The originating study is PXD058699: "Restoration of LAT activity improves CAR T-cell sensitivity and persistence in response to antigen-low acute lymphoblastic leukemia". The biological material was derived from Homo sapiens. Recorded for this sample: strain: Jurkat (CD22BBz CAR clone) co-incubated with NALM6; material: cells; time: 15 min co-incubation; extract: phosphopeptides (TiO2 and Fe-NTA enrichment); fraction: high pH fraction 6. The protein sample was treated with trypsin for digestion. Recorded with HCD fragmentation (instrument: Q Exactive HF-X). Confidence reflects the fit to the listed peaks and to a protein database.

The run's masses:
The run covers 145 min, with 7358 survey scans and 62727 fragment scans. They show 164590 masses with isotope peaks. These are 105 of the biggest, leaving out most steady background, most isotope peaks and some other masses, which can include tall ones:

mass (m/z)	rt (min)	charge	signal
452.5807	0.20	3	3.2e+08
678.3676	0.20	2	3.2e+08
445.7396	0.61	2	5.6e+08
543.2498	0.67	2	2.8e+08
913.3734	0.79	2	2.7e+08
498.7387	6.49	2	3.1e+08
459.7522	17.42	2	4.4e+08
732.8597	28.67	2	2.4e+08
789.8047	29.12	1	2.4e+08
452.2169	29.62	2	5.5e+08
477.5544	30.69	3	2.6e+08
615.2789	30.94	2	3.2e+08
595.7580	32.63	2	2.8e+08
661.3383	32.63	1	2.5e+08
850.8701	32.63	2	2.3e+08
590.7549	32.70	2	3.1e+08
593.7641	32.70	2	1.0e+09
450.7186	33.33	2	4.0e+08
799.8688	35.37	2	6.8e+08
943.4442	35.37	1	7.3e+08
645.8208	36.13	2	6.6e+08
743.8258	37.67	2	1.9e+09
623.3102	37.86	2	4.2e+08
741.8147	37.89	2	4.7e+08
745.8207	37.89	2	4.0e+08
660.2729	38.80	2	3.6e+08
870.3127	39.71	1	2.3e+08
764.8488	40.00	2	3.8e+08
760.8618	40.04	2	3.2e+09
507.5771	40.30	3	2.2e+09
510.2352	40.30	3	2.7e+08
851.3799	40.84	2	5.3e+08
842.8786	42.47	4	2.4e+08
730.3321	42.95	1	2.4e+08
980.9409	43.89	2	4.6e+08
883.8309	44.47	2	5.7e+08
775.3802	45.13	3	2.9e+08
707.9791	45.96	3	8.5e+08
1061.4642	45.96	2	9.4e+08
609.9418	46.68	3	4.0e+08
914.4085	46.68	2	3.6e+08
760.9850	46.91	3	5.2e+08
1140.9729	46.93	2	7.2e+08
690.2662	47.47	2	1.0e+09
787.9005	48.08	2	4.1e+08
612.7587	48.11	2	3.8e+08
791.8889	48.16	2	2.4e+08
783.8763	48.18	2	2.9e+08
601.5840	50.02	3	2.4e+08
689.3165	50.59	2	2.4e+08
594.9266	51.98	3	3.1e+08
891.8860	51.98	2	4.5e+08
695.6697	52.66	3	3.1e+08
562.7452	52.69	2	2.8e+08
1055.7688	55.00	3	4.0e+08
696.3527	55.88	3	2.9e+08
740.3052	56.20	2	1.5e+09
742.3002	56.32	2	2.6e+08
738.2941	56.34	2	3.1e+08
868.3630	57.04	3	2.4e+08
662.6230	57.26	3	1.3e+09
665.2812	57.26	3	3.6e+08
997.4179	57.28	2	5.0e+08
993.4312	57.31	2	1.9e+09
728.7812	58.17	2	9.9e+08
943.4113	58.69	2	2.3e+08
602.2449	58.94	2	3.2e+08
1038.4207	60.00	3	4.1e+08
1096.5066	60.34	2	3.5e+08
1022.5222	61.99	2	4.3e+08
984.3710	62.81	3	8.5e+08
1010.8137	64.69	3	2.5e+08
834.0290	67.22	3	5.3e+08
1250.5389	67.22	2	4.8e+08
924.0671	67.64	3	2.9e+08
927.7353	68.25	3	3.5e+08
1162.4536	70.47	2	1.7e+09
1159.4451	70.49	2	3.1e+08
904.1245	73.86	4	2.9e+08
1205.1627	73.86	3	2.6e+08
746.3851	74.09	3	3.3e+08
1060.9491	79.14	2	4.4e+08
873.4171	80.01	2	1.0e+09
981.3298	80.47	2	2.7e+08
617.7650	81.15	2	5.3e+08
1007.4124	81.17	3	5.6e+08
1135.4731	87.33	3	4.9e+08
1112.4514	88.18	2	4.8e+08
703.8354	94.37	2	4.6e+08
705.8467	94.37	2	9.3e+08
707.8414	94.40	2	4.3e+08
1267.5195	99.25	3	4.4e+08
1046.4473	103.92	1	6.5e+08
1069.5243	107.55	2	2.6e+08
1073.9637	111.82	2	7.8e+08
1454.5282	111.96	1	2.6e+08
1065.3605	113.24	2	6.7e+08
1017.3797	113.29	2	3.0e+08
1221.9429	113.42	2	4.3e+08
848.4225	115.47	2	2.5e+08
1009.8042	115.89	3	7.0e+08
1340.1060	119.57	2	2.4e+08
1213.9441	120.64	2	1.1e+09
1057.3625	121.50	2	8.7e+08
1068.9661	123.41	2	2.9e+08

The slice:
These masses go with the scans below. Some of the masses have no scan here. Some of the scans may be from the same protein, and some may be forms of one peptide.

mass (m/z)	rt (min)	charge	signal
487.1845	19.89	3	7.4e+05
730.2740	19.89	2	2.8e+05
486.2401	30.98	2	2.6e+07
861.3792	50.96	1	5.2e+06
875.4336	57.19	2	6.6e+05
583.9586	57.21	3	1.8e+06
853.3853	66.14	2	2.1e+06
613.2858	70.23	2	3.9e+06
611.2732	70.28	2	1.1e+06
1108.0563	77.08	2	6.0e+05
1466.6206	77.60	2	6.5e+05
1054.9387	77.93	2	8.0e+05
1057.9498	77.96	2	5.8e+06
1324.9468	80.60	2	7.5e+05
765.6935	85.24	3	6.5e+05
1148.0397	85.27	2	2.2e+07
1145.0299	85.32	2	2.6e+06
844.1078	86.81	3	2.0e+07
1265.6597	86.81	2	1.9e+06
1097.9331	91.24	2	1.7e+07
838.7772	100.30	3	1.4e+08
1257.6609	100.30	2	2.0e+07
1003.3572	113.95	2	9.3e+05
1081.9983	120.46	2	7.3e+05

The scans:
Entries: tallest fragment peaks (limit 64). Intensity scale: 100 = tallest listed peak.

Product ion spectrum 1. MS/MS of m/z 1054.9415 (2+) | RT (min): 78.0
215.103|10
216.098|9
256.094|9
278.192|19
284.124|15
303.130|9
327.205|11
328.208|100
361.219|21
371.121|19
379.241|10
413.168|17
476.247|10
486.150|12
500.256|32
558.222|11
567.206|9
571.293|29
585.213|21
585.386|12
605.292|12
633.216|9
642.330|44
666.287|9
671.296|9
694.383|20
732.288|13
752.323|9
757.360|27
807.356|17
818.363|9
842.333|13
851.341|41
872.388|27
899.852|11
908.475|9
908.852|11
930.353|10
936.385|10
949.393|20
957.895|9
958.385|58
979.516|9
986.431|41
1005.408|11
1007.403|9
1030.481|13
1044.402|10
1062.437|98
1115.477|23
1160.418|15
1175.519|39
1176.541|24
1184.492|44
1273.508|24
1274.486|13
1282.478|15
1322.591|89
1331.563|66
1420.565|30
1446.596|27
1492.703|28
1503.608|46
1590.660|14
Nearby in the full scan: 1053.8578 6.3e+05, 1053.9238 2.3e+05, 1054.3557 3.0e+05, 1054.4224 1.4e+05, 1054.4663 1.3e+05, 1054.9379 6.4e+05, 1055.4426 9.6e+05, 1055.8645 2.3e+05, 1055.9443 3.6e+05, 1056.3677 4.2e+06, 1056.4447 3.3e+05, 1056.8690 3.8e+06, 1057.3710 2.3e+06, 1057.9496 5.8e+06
Interpretation: SSQSEGIFLGS(ph)ESDEDSVR - 0.98
Source protein: Histone-lysine N-methyltransferase SETD2 (SETD2, Q9BYW2)
Interpreted peaks: y3 at 361.22; y4 at 476.25; y5 at 605.29; y7 at 807.36; y8 at 936.39; y10 at 1160.42; y11 at 1273.51; y12 at 1420.57; y14 at 1590.66; b3 at 303.13; y9-H3PO4 at 1005.41; y10-H3PO4 at 1062.44; y11-H3PO4 at 1175.52; y12-H3PO4 at 1322.59; y14-H3PO4 at 1492.70; y15-H2O++ at 851.34; b6-H2O at 558.22; b7-H2O at 671.30; b8-H2O at 818.36

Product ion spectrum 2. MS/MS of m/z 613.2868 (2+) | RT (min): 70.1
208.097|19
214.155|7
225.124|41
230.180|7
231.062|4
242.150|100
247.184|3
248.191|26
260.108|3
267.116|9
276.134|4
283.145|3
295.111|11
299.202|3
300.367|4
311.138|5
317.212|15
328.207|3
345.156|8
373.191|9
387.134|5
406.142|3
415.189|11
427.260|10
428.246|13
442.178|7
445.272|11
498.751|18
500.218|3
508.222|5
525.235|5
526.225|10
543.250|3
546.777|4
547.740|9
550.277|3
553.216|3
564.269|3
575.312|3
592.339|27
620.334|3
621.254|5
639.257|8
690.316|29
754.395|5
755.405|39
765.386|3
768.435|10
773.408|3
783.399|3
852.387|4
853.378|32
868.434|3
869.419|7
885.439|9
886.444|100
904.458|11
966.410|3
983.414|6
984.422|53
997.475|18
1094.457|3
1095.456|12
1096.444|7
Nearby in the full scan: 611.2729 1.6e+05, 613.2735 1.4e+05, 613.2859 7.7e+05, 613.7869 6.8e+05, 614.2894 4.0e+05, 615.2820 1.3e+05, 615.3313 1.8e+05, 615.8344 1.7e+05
Interpretation: LQMYFQS(ph)PK(+4) - 0.99
Source protein: Protein mono-ADP-ribosyltransferase PARP14 (PARP14, Q460N5)
Interpreted peaks: y2 at 248.19; y3 at 415.19; y4 at 543.25; y5 at 690.32; y6 at 853.38; y7 at 984.42; b2 at 242.15; b3 at 373.19; y2-H2O at 230.18; y3-H3PO4 at 317.21; y4-H3PO4 at 445.27; y4-H2O at 525.24; y4-NH3 at 526.23; y5-H3PO4 at 592.34; y6-H3PO4 at 755.41; y7-H3PO4 at 886.44; y7-H2O at 966.41; y8-NH3 at 1095.46; y8-H2O++ at 547.74; b2-NH3 at 225.12; a2 at 214.16; int QM at 260.11; int MY-CO at 267.12; int FQ at 276.13; int YF-CO at 283.15; int MY at 295.11; int YF at 311.14; int MYF at 442.18

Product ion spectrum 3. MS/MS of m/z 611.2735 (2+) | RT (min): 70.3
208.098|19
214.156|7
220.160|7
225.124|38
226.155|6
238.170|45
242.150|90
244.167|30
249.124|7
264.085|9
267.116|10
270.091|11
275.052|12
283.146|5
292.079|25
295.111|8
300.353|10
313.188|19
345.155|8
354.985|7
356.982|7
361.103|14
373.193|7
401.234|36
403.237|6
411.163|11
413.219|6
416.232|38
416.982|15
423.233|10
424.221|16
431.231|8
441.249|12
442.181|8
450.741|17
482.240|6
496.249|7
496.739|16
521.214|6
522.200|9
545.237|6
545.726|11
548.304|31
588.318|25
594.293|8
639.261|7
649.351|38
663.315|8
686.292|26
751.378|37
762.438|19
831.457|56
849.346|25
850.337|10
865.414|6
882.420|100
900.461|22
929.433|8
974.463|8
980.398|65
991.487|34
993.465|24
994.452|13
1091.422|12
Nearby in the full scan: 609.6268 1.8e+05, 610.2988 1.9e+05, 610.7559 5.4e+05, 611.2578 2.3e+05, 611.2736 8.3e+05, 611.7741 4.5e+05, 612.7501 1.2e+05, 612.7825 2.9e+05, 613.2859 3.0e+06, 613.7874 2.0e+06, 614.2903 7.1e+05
Compared with scan 2, the neutral mass is about 4.03 Da lighter. Recurring here: that scan's b2 and b3. Shifted by that mass: scan 2's y2 to 244.17, y3 to 411.16, y5 to 686.29, y6 to 849.35, y7 to 980.40.
Interpretation: LQMYFQS(ph)PK - 0.99
Source protein: Protein mono-ADP-ribosyltransferase PARP14 (PARP14, Q460N5)
Interpreted peaks: y2 at 244.17; y3 at 411.16; y5 at 686.29; y6 at 849.35; y7 at 980.40; b2 at 242.15; b3 at 373.19; y2-H2O at 226.16; y3-H3PO4 at 313.19; y4-H3PO4 at 441.25; y4-H2O at 521.21; y4-NH3 at 522.20; y5-H3PO4 at 588.32; y6-H3PO4 at 751.38; y7-H3PO4 at 882.42; y8-NH3 at 1091.42; y8-H2O++ at 545.73; b2-NH3 at 225.12; a2 at 214.16; int MY-CO at 267.12; int MY at 295.11; int MYF at 442.18

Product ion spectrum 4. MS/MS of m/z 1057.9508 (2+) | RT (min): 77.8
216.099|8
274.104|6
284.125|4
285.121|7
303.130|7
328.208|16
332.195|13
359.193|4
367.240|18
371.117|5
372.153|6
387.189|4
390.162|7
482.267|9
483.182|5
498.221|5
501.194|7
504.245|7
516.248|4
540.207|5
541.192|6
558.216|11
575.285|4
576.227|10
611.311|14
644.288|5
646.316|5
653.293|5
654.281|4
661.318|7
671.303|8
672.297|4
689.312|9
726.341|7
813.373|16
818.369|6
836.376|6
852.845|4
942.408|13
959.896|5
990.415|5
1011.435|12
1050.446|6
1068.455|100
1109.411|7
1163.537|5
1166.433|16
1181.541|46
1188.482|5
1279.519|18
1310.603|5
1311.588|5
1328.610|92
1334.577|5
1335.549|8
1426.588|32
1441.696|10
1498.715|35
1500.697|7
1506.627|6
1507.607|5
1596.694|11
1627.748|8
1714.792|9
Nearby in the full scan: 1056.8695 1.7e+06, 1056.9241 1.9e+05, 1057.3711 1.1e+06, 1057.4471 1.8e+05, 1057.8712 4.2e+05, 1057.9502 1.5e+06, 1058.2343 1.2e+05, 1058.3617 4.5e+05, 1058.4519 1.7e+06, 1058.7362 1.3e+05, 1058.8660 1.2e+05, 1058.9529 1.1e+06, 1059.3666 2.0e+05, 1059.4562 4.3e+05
Compared with scan 1, the neutral mass is about 6.02 Da heavier. The peaks in common include scan 1's b3. Moved by the same mass: scan 1's y3 to 367.24, y4 to 482.27, y5 to 611.31, y7 to 813.37, y8 to 942.41.
Interpretation: SSQSEGIFLGS(ph)ESDEDSVR(+6) - 0.99
Source protein: Histone-lysine N-methyltransferase SETD2 (SETD2, Q9BYW2)
Interpreted peaks: y3 at 367.24; y4 at 482.27; y5 at 611.31; y6 at 726.34; y7 at 813.37; y8 at 942.41; y9 at 1109.41; y10 at 1166.43; y11 at 1279.52; y12 at 1426.59; y14 at 1596.69; b3 at 303.13; b4 at 390.16; b6 at 576.23; b7 at 689.31; b8 at 836.38; y9-H3PO4 at 1011.44; y10-H3PO4 at 1068.46; y11-H3PO4 at 1181.54; y12-H3PO4 at 1328.61; y13-H3PO4 at 1441.70; y14-H3PO4 at 1498.72; y15-H3PO4 at 1627.75; y16-H3PO4 at 1714.79; b3-H2O at 285.12; b4-H2O at 372.15; b5-H2O at 501.19; b6-H2O at 558.22; b7-H2O at 671.30; b8-H2O at 818.37; a7 at 661.32; int SQ at 216.10; int SEG at 274.10; int SEGI at 387.19

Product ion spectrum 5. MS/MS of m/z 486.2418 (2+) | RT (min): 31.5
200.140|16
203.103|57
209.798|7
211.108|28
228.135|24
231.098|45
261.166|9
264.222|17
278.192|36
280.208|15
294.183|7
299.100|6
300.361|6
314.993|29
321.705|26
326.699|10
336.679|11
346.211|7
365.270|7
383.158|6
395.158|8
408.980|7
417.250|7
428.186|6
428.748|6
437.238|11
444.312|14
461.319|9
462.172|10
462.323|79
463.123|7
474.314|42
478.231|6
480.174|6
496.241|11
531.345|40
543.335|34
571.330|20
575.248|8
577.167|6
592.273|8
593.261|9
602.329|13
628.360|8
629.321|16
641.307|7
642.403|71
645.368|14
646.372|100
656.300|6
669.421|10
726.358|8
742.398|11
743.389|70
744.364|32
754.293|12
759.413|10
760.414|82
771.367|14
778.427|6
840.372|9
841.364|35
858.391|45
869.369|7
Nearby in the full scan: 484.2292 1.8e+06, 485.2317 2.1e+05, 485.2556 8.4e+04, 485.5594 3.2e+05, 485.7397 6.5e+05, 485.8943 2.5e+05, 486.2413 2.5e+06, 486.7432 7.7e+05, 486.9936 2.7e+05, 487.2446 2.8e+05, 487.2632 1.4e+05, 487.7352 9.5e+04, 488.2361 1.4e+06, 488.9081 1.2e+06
Interpretation: LNDS(ph)PTLK(+4) - 0.99
Source protein: Histone-lysine N-methyltransferase SETD2 (SETD2, Q9BYW2)
Interpreted peaks: y2 at 264.22; y3 at 365.27; y4 at 462.32; y5 at 629.32; y7 at 858.39; b2 at 228.14; y4-H2O at 444.31; y5-H3PO4 at 531.35; y6-H3PO4 at 646.37; y7-H3PO4 at 760.41; y7-NH3 at 841.36; b2-NH3 at 211.11; a2 at 200.14

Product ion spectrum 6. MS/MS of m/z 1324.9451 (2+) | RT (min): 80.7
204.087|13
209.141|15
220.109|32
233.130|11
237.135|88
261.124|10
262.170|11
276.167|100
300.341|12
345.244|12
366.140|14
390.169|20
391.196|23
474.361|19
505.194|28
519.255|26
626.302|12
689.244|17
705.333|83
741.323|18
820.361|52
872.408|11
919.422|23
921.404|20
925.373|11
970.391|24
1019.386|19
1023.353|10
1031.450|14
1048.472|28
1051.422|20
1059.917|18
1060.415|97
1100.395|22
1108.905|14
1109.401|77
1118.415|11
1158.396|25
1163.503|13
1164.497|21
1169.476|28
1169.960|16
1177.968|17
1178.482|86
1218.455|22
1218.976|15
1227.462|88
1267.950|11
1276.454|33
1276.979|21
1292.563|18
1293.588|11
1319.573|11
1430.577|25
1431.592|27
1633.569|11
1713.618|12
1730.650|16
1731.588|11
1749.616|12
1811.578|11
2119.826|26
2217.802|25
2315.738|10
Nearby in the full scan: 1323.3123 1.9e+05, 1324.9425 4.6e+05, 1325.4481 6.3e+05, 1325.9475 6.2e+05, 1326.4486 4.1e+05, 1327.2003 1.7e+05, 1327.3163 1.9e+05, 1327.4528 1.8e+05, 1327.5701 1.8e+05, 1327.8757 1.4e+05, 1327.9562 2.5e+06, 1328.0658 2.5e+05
Interpretation: VHPYEDS(ph)DS(ph)S(ph)EDEVDWQDTR - 0.95
Source protein: Serine/threonine-protein kinase RIO3 (RIOK3, O14730)
Interpreted peaks: y2 at 276.17; y3 at 391.20; y4 at 519.26; y5 at 705.33; y6 at 820.36; y7 at 919.42; y8 at 1048.47; y9 at 1163.50; y10 at 1292.56; b2 at 237.14; b5 at 626.30; b6 at 741.32; b8 at 1023.35; y8-NH3 at 1031.45; b8-H3PO4 at 925.37; a2 at 209.14; int PYE at 390.17; int PYED at 505.19

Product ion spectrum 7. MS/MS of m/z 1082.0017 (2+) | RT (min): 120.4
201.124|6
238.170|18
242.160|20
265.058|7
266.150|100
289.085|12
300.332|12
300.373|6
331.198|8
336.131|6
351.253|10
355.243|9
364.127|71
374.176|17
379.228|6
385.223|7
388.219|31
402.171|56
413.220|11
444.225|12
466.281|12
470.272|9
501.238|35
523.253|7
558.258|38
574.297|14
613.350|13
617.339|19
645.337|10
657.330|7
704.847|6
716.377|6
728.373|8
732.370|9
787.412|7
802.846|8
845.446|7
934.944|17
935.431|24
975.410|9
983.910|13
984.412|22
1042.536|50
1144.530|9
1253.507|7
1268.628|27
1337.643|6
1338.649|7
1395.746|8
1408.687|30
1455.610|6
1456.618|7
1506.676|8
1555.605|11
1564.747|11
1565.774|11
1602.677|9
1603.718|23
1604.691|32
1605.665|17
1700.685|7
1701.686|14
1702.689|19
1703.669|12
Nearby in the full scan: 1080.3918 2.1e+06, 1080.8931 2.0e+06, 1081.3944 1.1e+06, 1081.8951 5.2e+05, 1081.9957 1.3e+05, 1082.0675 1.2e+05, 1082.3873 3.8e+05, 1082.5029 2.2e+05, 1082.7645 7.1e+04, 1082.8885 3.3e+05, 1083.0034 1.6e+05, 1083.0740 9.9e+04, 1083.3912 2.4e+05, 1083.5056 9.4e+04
Interpretation: (ac)-MDLVGVAS(ph)PEPGTAAAWGPSK - 0.99
Source protein: Serine/threonine-protein kinase RIO3 (RIOK3, O14730)
Interpreted peaks: y3 at 331.20; y4 at 388.22; y5 at 574.30; y6 at 645.34; y7 at 716.38; y8 at 787.41; y11 at 1042.54; y13 at 1268.63; y15 at 1506.68; b2 at 289.09; b3 at 402.17; b4 at 501.24; b5 at 558.26; b6 at 657.33; b7 at 728.37; y14-H3PO4 at 1337.64; y15-H3PO4 at 1408.69; y15-H3PO4++ at 704.85; a3 at 374.18; y14-H3PO4 isotope at 1338.65

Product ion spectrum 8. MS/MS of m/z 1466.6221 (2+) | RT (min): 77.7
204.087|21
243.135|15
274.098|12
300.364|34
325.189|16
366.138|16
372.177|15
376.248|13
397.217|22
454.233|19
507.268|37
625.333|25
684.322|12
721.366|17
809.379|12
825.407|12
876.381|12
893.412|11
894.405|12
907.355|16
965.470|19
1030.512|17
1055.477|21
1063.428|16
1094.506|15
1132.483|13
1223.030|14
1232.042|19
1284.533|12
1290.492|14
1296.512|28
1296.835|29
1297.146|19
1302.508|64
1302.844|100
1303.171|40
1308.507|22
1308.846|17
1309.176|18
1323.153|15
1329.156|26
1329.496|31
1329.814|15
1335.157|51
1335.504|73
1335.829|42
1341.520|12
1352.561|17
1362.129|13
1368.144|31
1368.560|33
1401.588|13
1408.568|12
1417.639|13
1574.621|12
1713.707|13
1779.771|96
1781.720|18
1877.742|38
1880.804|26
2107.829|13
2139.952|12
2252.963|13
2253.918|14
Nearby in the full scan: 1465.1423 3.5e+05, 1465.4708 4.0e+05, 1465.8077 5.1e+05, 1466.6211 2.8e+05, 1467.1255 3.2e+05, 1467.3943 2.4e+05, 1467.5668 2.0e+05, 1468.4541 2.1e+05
Interpretation: LEEPINEETPSQDEEEGVS(ph)DVESER(+6) - 0.90
Source protein: Histone-lysine N-methyltransferase SETD2 (SETD2, Q9BYW2)
Interpreted peaks: y3 at 397.22; y5 at 625.33; y7 at 907.36; y9 at 1063.43; y16 at 1877.74; y18 at 2107.83; b2 at 243.14; b3 at 372.18; b7 at 825.41; b9 at 1055.48; y7-H3PO4 at 809.38; y9-H3PO4 at 965.47; y10-H3PO4 at 1094.51; y16-H3PO4 at 1779.77; y17-H3PO4 at 1880.80; y20-H3PO4 at 2252.96; y22-H3PO4++ at 1232.04; precursor-H3PO4++ at 1417.64; int PIN at 325.19; int EPIN at 454.23; int PINEET at 684.32

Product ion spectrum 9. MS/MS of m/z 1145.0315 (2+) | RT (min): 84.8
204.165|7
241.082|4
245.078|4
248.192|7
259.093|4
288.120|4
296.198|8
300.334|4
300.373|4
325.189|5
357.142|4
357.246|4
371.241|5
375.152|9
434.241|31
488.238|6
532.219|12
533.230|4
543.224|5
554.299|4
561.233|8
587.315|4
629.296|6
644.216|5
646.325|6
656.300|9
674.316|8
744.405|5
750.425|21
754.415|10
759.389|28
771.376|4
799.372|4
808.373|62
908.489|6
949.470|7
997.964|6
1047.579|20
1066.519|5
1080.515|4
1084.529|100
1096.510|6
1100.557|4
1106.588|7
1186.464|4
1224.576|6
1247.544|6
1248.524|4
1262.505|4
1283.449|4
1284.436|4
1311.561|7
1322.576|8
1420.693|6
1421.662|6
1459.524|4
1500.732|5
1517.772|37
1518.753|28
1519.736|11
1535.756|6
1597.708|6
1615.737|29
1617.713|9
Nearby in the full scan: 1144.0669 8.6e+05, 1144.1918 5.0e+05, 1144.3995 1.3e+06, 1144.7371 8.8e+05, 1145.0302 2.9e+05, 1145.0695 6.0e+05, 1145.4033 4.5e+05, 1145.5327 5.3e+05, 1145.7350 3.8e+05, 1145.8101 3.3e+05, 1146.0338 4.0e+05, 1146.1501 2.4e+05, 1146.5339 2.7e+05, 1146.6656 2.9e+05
Interpretation: ISSEAWPPVGT(ph)PPSSESEPVR - 0.90
Source protein: Hematopoietic lineage cell-specific protein (HCLS1, P14317)
Interpreted peaks: y3 at 371.24; y5 at 587.32; y10 at 1084.53; y12 at 1322.58; y15 at 1615.74; y15++ at 808.37; b5 at 488.24; b6 at 674.32; b7 at 771.38; y10-H2O at 1066.52; y11-H2O at 1247.54; y11-NH3 at 1248.52; y12-H3PO4 at 1224.58; y14-H3PO4 at 1420.69; y15-H3PO4 at 1517.77; y15-H3PO4++ at 759.39; y15-H2O++ at 799.37; b6-H2O at 656.30; b9-H2O at 949.47; a6 at 646.33; int SEA at 288.12; int SSEA at 375.15; int PPVGT(ph) at 532.22

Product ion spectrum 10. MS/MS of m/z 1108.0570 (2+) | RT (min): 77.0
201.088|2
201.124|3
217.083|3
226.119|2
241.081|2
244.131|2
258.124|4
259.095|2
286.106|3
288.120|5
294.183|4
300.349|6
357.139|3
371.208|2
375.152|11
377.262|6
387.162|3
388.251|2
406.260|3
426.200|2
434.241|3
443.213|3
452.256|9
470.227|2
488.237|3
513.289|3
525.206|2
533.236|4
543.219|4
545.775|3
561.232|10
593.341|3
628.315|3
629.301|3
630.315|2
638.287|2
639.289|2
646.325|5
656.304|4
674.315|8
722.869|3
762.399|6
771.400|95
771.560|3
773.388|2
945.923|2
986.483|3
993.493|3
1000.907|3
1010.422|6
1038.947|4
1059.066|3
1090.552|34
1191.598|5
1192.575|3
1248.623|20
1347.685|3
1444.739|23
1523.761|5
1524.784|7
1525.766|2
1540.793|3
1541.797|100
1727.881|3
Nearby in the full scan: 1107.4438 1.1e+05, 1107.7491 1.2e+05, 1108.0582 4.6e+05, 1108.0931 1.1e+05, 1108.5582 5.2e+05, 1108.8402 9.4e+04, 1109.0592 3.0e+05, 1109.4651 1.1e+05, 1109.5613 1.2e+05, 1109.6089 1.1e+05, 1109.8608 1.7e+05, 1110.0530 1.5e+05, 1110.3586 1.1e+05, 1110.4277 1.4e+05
Against scan 9, this peptide measures about 73.95 Da lighter. Recurring here: scan 9's b5 and b6. Shifted by that mass, divided by the ion's charge: that scan's y12 to 1248.62, y15 to 1541.80, y15++ to 771.40.
Interpretation: ISSEAWPPVGTPPSSESEPVR(+6) - 0.99
Source protein: Hematopoietic lineage cell-specific protein (HCLS1, P14317)
Interpreted peaks: y3 at 377.26; y5 at 593.34; y9 at 993.49; y10 at 1090.55; y10++ at 545.78; y11 at 1191.60; y12 at 1248.62; y13 at 1347.69; y14 at 1444.74; y14++ at 722.87; y15 at 1541.80; y15++ at 771.40; y16 at 1727.88; b2 at 201.12; b5 at 488.24; b6 at 674.32; y15-NH3 at 1524.78; y15-H2O++ at 762.40; b5-H2O at 470.23; b6-H2O at 656.30; a6 at 646.33; int EA at 201.09; int SE at 217.08; int AW at 258.12; int SEA at 288.12; int PPV at 294.18; int SSEA at 375.15

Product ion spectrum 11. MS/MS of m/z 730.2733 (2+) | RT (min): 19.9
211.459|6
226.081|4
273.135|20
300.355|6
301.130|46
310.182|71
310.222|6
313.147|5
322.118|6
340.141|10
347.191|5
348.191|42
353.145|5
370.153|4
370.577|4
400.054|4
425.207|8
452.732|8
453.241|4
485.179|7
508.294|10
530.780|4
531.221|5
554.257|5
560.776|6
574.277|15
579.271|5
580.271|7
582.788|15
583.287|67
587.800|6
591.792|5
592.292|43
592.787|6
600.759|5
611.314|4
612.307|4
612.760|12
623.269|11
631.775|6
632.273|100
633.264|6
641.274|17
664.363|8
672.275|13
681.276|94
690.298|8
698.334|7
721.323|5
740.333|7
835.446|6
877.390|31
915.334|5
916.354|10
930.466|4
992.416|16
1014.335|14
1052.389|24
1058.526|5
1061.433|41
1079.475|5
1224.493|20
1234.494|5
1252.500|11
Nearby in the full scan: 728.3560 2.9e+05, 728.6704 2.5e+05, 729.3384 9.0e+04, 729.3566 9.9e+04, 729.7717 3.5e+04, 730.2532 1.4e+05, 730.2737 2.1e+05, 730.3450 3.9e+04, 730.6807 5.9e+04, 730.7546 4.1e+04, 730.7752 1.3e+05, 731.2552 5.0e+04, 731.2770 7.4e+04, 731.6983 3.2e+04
Interpretation: HYS(ph)DHWEDER(+6) - 0.99
Source protein: Histone-lysine N-methyltransferase SETD2 (SETD2, Q9BYW2)
Interpreted peaks: y2 at 310.18; y3 at 425.21; y4 at 554.26; y5 at 740.33; y6 at 877.39; y7 at 992.42; b2 at 301.13; y8-H3PO4 at 1061.43; y8-H3PO4++ at 531.22; y9-H3PO4 at 1224.49; y9-H3PO4++ at 612.76; b3-H3PO4 at 370.15; b4-H3PO4 at 485.18; b8-H3PO4 at 1052.39; a2 at 273.14

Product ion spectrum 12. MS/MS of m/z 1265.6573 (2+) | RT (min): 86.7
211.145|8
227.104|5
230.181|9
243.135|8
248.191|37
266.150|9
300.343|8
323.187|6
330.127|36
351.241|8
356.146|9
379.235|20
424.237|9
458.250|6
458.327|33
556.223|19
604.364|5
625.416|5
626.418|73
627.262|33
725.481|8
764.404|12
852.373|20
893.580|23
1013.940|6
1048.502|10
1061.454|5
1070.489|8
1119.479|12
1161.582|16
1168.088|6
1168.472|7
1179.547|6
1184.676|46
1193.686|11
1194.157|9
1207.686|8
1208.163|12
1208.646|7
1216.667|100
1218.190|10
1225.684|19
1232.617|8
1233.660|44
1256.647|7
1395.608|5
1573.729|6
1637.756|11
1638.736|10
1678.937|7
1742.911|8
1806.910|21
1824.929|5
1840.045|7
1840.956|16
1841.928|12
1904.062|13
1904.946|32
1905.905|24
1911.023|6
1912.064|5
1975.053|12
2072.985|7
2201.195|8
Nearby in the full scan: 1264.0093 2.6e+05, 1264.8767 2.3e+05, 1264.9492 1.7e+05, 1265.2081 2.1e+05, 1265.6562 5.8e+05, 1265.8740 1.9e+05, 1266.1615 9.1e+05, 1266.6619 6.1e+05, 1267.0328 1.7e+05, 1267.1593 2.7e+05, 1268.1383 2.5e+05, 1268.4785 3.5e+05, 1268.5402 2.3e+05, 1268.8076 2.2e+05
Interpretation: R(+6)S(ph)PEAPQPVIAM(ox)EEPAVPAPLPK(+4) - 0.99
Source protein: Hematopoietic lineage cell-specific protein (HCLS1, P14317)
Interpreted peaks: y2 at 248.19; y4 at 458.33; y6 at 626.42; y7 at 725.48; y9 at 893.58; y16 at 1678.94; y18 at 1904.06; y21 at 2201.20; b2 at 330.13; b4 at 556.22; b5 at 627.26; b7 at 852.37; b9 at 1048.50; b10 at 1161.58; b11 at 1232.62; b14 at 1637.76; b19 at 2072.99; y2-H2O at 230.18; y18-CH4SO at 1840.05; b4-H3PO4 at 458.25; b14-CH4SO at 1573.73; b17-H3PO4 at 1806.91; precursor-H3PO4++ at 1216.67; precursor-CH4SO++ at 1233.66; precursor-H2O++ at 1256.65; int PL at 211.15; int PE at 227.10; int PAP at 266.15; int EEP at 356.15; int PAPL at 379.24

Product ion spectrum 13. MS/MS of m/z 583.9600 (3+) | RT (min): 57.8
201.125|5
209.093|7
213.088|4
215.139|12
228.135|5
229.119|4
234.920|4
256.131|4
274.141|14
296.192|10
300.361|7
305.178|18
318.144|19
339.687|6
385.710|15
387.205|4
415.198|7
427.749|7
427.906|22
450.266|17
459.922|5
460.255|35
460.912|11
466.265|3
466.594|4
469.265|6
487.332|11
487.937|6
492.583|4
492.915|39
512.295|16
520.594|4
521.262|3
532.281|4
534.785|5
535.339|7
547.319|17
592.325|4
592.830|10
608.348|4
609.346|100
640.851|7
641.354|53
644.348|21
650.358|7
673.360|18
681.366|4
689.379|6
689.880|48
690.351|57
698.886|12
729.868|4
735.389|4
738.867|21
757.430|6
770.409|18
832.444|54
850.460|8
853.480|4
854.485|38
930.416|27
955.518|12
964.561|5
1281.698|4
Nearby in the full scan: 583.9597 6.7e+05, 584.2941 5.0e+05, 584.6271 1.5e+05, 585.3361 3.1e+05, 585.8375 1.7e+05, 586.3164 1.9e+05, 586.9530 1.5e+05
Interpretation: TATPPGYK(+4)PGS(ph)PPSFR(+6) - 0.99
Source protein: Atrophin-1 (ATN1, P54259)
Interpreted peaks: y4 at 512.30; y5 at 609.35; y5++ at 305.18; y8 at 930.42; y12++ at 690.35; y13++ at 738.87; y13+++ at 492.92; b3 at 274.14; y5-NH3 at 592.33; y6-H3PO4++ at 339.69; y7-H3PO4 at 735.39; y8-H3PO4 at 832.44; y9-H3PO4 at 964.56; y11-H3PO4++ at 592.83; y12-H3PO4 at 1281.70; y12-H3PO4++ at 641.35; y13-H3PO4++ at 689.88; y13-H2O++ at 729.87; b3-H2O at 256.13; int YK(+4) at 296.19; int PGY at 318.14; int PPGY at 415.20; int PGYK(+4) at 450.27; int PPGYK(+4) at 547.32

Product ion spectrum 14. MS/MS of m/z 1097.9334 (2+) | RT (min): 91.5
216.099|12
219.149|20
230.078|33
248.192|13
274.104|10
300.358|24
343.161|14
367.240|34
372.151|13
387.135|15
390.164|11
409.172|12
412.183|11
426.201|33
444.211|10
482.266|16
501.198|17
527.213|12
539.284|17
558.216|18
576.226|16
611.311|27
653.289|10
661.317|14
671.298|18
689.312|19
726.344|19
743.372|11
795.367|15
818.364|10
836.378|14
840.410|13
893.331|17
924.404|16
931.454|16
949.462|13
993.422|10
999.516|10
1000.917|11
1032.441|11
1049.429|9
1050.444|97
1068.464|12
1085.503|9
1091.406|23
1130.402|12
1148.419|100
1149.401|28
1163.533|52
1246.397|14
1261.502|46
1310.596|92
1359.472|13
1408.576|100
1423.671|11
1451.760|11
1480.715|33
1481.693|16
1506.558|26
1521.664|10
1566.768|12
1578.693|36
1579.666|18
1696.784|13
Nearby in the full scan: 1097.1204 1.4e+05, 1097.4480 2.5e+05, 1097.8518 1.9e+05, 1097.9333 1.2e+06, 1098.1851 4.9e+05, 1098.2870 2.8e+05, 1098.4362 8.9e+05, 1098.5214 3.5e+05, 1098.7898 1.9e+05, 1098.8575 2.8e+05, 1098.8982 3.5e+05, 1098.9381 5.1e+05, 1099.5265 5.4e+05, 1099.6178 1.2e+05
Compared with scan 4, the neutral mass is about 79.97 Da heavier. Recurring here: scan 4's b4, b6, b7, b8, y3, y4, y5 and y6. Moved by the same mass: scan 4's y7 to 893.33, y10 to 1246.40, y11 to 1359.47, y12 to 1506.56.
Interpretation: SSQSEGIFLGS(ph)ES(ph)DEDSVR(+6) - 0.99
Source protein: Histone-lysine N-methyltransferase SETD2 (SETD2, Q9BYW2)
Interpreted peaks: y3 at 367.24; y4 at 482.27; y5 at 611.31; y6 at 726.34; y7 at 893.33; y10 at 1246.40; y11 at 1359.47; y12 at 1506.56; b4 at 390.16; b6 at 576.23; b7 at 689.31; b8 at 836.38; b9 at 949.46; y7-H3PO4 at 795.37; y8-H3PO4 at 924.40; y9-H3PO4 at 1091.41; y10-H3PO4 at 1148.42; y11-H3PO4 at 1261.50; y12-H3PO4 at 1408.58; y13-H3PO4 at 1521.66; y14-H3PO4 at 1578.69; b4-H2O at 372.15; b5-H2O at 501.20; b6-H2O at 558.22; b7-H2O at 671.30; b8-H2O at 818.36; b9-H2O at 931.45; a7 at 661.32; int SQ at 216.10; int SEG at 274.10

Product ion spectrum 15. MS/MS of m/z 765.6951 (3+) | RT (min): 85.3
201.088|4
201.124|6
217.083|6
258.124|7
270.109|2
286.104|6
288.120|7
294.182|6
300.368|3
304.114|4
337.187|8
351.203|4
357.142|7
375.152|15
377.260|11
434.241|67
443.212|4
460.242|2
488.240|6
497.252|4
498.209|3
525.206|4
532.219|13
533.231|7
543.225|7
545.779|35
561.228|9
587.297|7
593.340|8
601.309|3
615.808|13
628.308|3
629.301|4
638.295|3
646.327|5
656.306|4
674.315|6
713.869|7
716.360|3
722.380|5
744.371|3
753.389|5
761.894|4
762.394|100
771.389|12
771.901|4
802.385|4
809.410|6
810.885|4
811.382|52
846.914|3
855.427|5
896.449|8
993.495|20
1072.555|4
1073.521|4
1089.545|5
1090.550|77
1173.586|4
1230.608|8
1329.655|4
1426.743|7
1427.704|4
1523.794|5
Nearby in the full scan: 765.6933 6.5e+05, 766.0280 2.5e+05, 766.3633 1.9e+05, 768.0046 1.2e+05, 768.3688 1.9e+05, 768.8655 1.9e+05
Compared with scan 9, this peptide measures about 6.02 Da heavier. Shared peaks include scan 9's b5 and b6. Moved by the same mass, divided by the ion's charge: scan 9's y3 to 377.26, y5 to 593.34, y10 to 1090.55, y15++ to 811.38.
Interpretation: ISSEAWPPVGT(ph)PPSSESEPVR(+6) - 0.99
Source protein: Hematopoietic lineage cell-specific protein (HCLS1, P14317)
Interpreted peaks: y3 at 377.26; y5 at 593.34; y6 at 722.38; y7 at 809.41; y8 at 896.45; y9 at 993.50; y9++ at 497.25; y10 at 1090.55; y10++ at 545.78; y15++ at 811.38; b2 at 201.12; b5 at 488.24; b6 at 674.32; y10-NH3 at 1073.52; y11-H3PO4 at 1173.59; y11-H3PO4++ at 587.30; y12-H3PO4 at 1230.61; y12-H3PO4++ at 615.81; y14-H3PO4 at 1426.74; y14-H3PO4++ at 713.87; y15-H3PO4 at 1523.79; y15-H3PO4++ at 762.39; y15-H2O++ at 802.39; y16-H3PO4++ at 855.43; b6-H2O at 656.31; a5 at 460.24; int EA at 201.09; int SE at 217.08; int AW at 258.12; int SEA-H2O at 270.11; int SSE-H2O at 286.10; int SEA at 288.12; int PPV at 294.18; int SSE at 304.11; int PPVG at 351.20; int SSEA at 375.15; int PPVGT(ph) at 532.22

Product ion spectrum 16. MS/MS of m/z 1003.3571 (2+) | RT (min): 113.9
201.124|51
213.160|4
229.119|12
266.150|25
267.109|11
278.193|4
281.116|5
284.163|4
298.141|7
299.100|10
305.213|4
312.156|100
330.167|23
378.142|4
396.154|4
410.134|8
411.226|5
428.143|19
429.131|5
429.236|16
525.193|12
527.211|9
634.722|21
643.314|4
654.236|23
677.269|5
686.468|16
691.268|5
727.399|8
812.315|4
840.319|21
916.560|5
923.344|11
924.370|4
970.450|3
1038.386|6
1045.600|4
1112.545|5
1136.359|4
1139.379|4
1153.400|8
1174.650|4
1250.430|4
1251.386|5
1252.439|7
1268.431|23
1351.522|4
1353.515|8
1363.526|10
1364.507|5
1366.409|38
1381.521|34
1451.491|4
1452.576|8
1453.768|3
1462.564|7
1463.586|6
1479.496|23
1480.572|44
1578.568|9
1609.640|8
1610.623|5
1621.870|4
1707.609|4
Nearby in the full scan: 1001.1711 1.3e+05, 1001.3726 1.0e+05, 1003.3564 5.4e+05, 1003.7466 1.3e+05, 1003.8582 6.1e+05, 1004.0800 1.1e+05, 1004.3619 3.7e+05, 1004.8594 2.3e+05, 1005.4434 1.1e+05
Interpretation: HEEEEWT(ph)DDDLVES(ph)L - 0.99
Source protein: Cyclin-H (CCNH, P51946)
Interpreted peaks: y2 at 299.10; y3 at 428.14; y4 at 527.21; b2 at 267.11; b3 at 396.15; b4 at 525.19; b5 at 654.24; b6 at 840.32; b8 at 1136.36; b9 at 1251.39; b10 at 1366.41; b11 at 1479.50; b12 at 1578.57; b13 at 1707.61; y2-H3PO4 at 201.12; y3-H3PO4 at 330.17; y3-H2O at 410.13; y4-H3PO4 at 429.24; b3-H2O at 378.14; b8-H3PO4 at 1038.39; b9-H3PO4 at 1153.40; b10-H3PO4 at 1268.43; b10-H3PO4++ at 634.72; b11-H3PO4 at 1381.52; b11-H3PO4++ at 691.27; b13-H3PO4 at 1609.64; int LV at 213.16; int DL at 229.12

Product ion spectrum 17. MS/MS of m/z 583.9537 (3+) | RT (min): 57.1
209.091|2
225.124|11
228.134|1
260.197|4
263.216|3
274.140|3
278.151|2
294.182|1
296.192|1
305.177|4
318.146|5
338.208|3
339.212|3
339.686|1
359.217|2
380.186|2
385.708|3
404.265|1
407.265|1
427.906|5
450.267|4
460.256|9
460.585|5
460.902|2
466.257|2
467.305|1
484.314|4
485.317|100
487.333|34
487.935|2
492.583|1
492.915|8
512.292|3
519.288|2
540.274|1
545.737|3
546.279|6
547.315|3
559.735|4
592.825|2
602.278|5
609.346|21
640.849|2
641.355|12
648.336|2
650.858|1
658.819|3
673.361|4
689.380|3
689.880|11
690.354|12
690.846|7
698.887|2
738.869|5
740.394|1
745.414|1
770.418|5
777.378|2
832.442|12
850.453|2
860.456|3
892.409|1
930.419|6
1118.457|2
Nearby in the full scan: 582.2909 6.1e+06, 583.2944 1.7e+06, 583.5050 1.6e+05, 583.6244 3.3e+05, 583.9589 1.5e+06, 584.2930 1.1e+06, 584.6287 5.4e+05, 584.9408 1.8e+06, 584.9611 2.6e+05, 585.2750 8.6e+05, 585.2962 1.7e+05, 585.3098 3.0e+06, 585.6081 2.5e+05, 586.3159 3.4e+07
The same precursor as scan 13. Recurring here: that scan's b3, y4, y5, y5++, y8, y13++ and y13+++.
Interpretation: TATPPGYK(+4)PGS(ph)PPSFR(+6) - 0.90
Source protein: Atrophin-1 (ATN1, P54259)
Interpreted peaks: y4 at 512.29; y5 at 609.35; y5++ at 305.18; y8 at 930.42; y13++ at 738.87; y13+++ at 492.92; b3 at 274.14; y6-H3PO4++ at 339.69; y8-H3PO4 at 832.44; y11-H3PO4++ at 592.83; y12-H3PO4++ at 641.36; y13-H3PO4++ at 689.88; int PGY at 318.15; int PGYK(+4) at 450.27; int PPGYK(+4) at 547.32

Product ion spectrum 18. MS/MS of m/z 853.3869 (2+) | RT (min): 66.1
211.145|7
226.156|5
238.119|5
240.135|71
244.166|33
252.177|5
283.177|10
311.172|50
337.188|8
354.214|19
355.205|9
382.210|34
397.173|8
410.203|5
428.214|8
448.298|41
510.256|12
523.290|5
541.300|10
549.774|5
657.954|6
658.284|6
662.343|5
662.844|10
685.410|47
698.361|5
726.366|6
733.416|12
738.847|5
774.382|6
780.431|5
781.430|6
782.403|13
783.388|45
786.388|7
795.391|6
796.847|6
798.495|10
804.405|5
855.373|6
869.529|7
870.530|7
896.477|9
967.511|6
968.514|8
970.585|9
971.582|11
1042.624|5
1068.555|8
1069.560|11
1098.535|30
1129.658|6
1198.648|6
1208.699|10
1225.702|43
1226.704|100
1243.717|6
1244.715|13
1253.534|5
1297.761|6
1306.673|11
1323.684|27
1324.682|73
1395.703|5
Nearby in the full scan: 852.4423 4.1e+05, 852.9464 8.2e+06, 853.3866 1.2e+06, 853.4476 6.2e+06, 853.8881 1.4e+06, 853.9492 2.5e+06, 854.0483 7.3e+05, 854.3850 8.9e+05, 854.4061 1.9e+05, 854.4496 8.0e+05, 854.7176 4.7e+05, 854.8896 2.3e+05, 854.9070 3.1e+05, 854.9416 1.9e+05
Interpretation: LPTS(ph)EPEADAEIEPK - 0.75; LPT(ph)SEPEADAEIEPK - 0.15
The doubt is over which residue is modified.
Source protein: Histone-lysine N-methyltransferase SETD2 (SETD2, Q9BYW2)
Interpreted peaks (top candidate): y2 at 244.17; y10 at 1098.54; y10++ at 549.77; y14++ at 796.85; b2 at 211.15; y2-H2O at 226.16; y7-H2O at 783.39; y8-NH3++ at 428.21; b5-H3PO4 at 510.26; precursor-H3PO4++ at 804.41

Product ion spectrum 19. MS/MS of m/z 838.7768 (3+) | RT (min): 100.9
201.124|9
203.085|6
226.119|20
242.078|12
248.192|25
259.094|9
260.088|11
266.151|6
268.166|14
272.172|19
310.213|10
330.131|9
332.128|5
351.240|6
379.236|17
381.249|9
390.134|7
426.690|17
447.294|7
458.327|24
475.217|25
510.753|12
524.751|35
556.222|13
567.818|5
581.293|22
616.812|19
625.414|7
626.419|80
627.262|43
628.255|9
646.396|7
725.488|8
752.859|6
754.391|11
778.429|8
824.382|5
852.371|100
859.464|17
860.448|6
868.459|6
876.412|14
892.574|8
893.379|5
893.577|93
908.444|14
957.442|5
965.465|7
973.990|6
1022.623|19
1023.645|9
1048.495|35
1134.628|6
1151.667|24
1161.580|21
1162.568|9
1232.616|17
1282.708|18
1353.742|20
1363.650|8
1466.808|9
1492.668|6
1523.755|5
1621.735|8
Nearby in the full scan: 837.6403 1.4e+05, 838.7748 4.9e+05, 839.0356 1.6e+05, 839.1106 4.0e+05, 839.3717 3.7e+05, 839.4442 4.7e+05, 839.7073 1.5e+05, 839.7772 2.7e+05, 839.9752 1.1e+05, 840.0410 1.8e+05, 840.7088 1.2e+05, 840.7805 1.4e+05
Relative to scan 12, the neutral mass is about 15.99 Da lighter. The peaks in common include that scan's b9, b10, b11, y2, y4, y6, y7 and y9. Shifted by that mass: that scan's b14 to 1621.74.
Interpretation: R(+6)S(ph)PEAPQPVIAMEEPAVPAPLPK(+4) - 0.99
Source protein: Hematopoietic lineage cell-specific protein (HCLS1, P14317)
Interpreted peaks: y2 at 248.19; y4 at 458.33; y6 at 626.42; y7 at 725.49; y9 at 893.58; y9++ at 447.29; y10 at 1022.62; y11 at 1151.67; y12 at 1282.71; y13 at 1353.74; b2 at 330.13; b4 at 556.22; b5 at 627.26; b7 at 852.37; b7++ at 426.69; b8++ at 475.22; b9 at 1048.50; b9++ at 524.75; b10 at 1161.58; b10++ at 581.29; b11 at 1232.62; b11++ at 616.81; b12 at 1363.65; b14 at 1621.74; b7-H3PO4 at 754.39; b11-H3PO4 at 1134.63; b11-H3PO4++ at 567.82; b14-H3PO4 at 1523.76; a7 at 824.38; int AM at 203.09; int PQ at 226.12; int EE at 259.09; int PAP at 266.15; int PAV at 268.17; int PVI at 310.21; int AME at 332.13; int PAPL at 379.24; int PVIA at 381.25; int MEE at 390.13

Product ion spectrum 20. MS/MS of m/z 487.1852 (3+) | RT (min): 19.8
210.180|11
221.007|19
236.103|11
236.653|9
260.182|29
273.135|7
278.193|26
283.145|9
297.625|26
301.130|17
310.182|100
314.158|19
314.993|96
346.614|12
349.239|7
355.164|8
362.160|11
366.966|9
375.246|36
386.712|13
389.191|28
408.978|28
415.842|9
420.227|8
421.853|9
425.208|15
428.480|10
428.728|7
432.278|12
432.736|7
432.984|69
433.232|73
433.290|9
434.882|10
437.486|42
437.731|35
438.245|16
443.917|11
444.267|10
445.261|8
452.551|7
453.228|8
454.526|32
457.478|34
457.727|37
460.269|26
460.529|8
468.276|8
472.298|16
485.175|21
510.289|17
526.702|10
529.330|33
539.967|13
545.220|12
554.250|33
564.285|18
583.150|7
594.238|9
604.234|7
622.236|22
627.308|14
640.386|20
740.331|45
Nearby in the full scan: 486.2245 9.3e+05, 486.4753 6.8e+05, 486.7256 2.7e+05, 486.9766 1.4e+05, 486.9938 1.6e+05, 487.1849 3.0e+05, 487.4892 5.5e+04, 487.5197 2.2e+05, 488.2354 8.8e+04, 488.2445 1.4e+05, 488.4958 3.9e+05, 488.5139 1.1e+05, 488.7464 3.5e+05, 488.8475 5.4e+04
Same neutral mass as scan 11, in a different charge state and at about the same time. Recurring here: that scan's b2, y2, y3, y4 and y5.
Interpretation: HYS(ph)DHWEDER(+6) - 0.99
Source protein: Histone-lysine N-methyltransferase SETD2 (SETD2, Q9BYW2)
Interpreted peaks: y2 at 310.18; y3 at 425.21; y4 at 554.25; y5 at 740.33; b2 at 301.13; b4 at 583.15; y5-NH3++ at 362.16; b4-H3PO4 at 485.18; b5-H3PO4 at 622.24; b8-H3PO4++ at 526.70; a2 at 273.14; precursor-H3PO4+++ at 454.53

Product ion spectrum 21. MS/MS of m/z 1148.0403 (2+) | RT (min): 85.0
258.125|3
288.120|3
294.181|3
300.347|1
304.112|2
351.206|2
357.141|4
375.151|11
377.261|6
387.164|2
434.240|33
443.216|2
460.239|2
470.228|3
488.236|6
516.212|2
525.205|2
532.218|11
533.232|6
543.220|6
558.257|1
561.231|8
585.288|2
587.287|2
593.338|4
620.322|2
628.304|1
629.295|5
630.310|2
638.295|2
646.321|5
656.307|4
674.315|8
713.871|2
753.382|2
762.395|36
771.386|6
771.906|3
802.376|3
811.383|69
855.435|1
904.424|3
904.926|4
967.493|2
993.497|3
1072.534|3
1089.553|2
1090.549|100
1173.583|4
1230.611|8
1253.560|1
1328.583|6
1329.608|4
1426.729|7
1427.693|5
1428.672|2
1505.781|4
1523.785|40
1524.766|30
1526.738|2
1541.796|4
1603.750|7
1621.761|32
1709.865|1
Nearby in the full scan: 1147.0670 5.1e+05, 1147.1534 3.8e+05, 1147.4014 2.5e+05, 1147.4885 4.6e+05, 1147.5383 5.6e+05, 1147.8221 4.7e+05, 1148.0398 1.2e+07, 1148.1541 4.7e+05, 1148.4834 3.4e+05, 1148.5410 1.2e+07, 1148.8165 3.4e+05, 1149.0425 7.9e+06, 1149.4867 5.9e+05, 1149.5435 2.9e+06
The same neutral mass as scan 15, at another charge and at about the same time. The peaks in common include scan 15's b5, b6, y3, y5, y9, y10 and y15++.
Interpretation: ISSEAWPPVGT(ph)PPSSESEPVR(+6) - 0.90
Source protein: Hematopoietic lineage cell-specific protein (HCLS1, P14317)
Interpreted peaks: y3 at 377.26; y5 at 593.34; y9 at 993.50; y10 at 1090.55; y12 at 1328.58; y15 at 1621.76; y15++ at 811.38; y16++ at 904.42; b5 at 488.24; b6 at 674.32; b9 at 967.49; y10-H2O at 1072.53; y11-H3PO4 at 1173.58; y11-H2O at 1253.56; y12-H3PO4 at 1230.61; y14-H3PO4 at 1426.73; y14-H3PO4++ at 713.87; y15-H3PO4 at 1523.79; y15-H2O at 1603.75; y15-H3PO4++ at 762.40; y15-H2O++ at 802.38; y16-H3PO4 at 1709.87; y16-H3PO4++ at 855.44; b5-H2O at 470.23; b6-H2O at 656.31; a5 at 460.24; a6 at 646.32; int AW at 258.13; int SEA at 288.12; int PPV at 294.18; int SSE at 304.11; int PPVG at 351.21; int SSEA at 375.15; int EAW at 387.16; int PPVGT(ph) at 532.22; y16++ isotope at 904.93

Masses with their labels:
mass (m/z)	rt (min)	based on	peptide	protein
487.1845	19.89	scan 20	HYS(ph)DHWEDER(+6)	SETD2
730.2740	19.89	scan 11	HYS(ph)DHWEDER(+6)	SETD2
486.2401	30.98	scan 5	LNDS(ph)PTLK(+4)	SETD2
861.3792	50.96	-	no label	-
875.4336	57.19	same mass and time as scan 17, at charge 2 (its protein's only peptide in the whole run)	TATPPGYK(+4)PGS(ph)PPSFR(+6)	ATN1 (rests on one peptide)
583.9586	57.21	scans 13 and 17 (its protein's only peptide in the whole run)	TATPPGYK(+4)PGS(ph)PPSFR(+6)	ATN1 (rests on one peptide)
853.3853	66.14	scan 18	LPTS(ph)EPEADAEIEPK (site uncertain)	SETD2
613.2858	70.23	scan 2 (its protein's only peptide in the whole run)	LQMYFQS(ph)PK(+4)	PARP14 (rests on one peptide)
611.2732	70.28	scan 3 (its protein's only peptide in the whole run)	LQMYFQS(ph)PK	PARP14 (rests on one peptide)
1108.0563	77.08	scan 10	ISSEAWPPVGTPPSSESEPVR(+6)	HCLS1
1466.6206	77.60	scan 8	LEEPINEETPSQDEEEGVS(ph)DVESER(+6)	SETD2
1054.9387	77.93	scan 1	SSQSEGIFLGS(ph)ESDEDSVR	SETD2
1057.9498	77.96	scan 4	SSQSEGIFLGS(ph)ESDEDSVR(+6)	SETD2
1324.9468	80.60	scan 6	VHPYEDS(ph)DS(ph)S(ph)EDEVDWQDTR	RIOK3
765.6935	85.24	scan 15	ISSEAWPPVGT(ph)PPSSESEPVR(+6)	HCLS1
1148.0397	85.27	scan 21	ISSEAWPPVGT(ph)PPSSESEPVR(+6)	HCLS1
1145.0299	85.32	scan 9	ISSEAWPPVGT(ph)PPSSESEPVR	HCLS1
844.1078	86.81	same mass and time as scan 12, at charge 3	R(+6)S(ph)PEAPQPVIAM(ox)EEPAVPAPLPK(+4)	HCLS1
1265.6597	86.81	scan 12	R(+6)S(ph)PEAPQPVIAM(ox)EEPAVPAPLPK(+4)	HCLS1
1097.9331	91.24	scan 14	SSQSEGIFLGS(ph)ES(ph)DEDSVR(+6)	SETD2
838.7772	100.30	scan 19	R(+6)S(ph)PEAPQPVIAMEEPAVPAPLPK(+4)	HCLS1
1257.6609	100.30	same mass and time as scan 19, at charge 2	R(+6)S(ph)PEAPQPVIAMEEPAVPAPLPK(+4)	HCLS1
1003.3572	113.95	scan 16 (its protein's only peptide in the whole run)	HEEEEWT(ph)DDDLVES(ph)L	CCNH (rests on one peptide)
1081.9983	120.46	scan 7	(ac)-MDLVGVAS(ph)PEPGTAAAWGPSK	RIOK3

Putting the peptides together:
- Scans 1, 4, 5, 8, 11, 14, 18 and 20: 5 peptides of Histone-lysine N-methyltransferase SETD2 (SETD2, Q9BYW2). These scans cover residues 311-329, 621-628, 1096-1105, 1949-1963 and 1970-1994 of its 2564 residues.
- Scans 6 and 7: 2 peptides of Serine/threonine-protein kinase RIO3 (RIOK3, O14730). These scans cover residues 1-21 and 119-138 of its 519 residues.
- Scans 9, 10, 12, 15, 19 and 21: 2 peptides of Hematopoietic lineage cell-specific protein (HCLS1, P14317). These scans cover residues 274-296 and 298-318 of its 486 residues.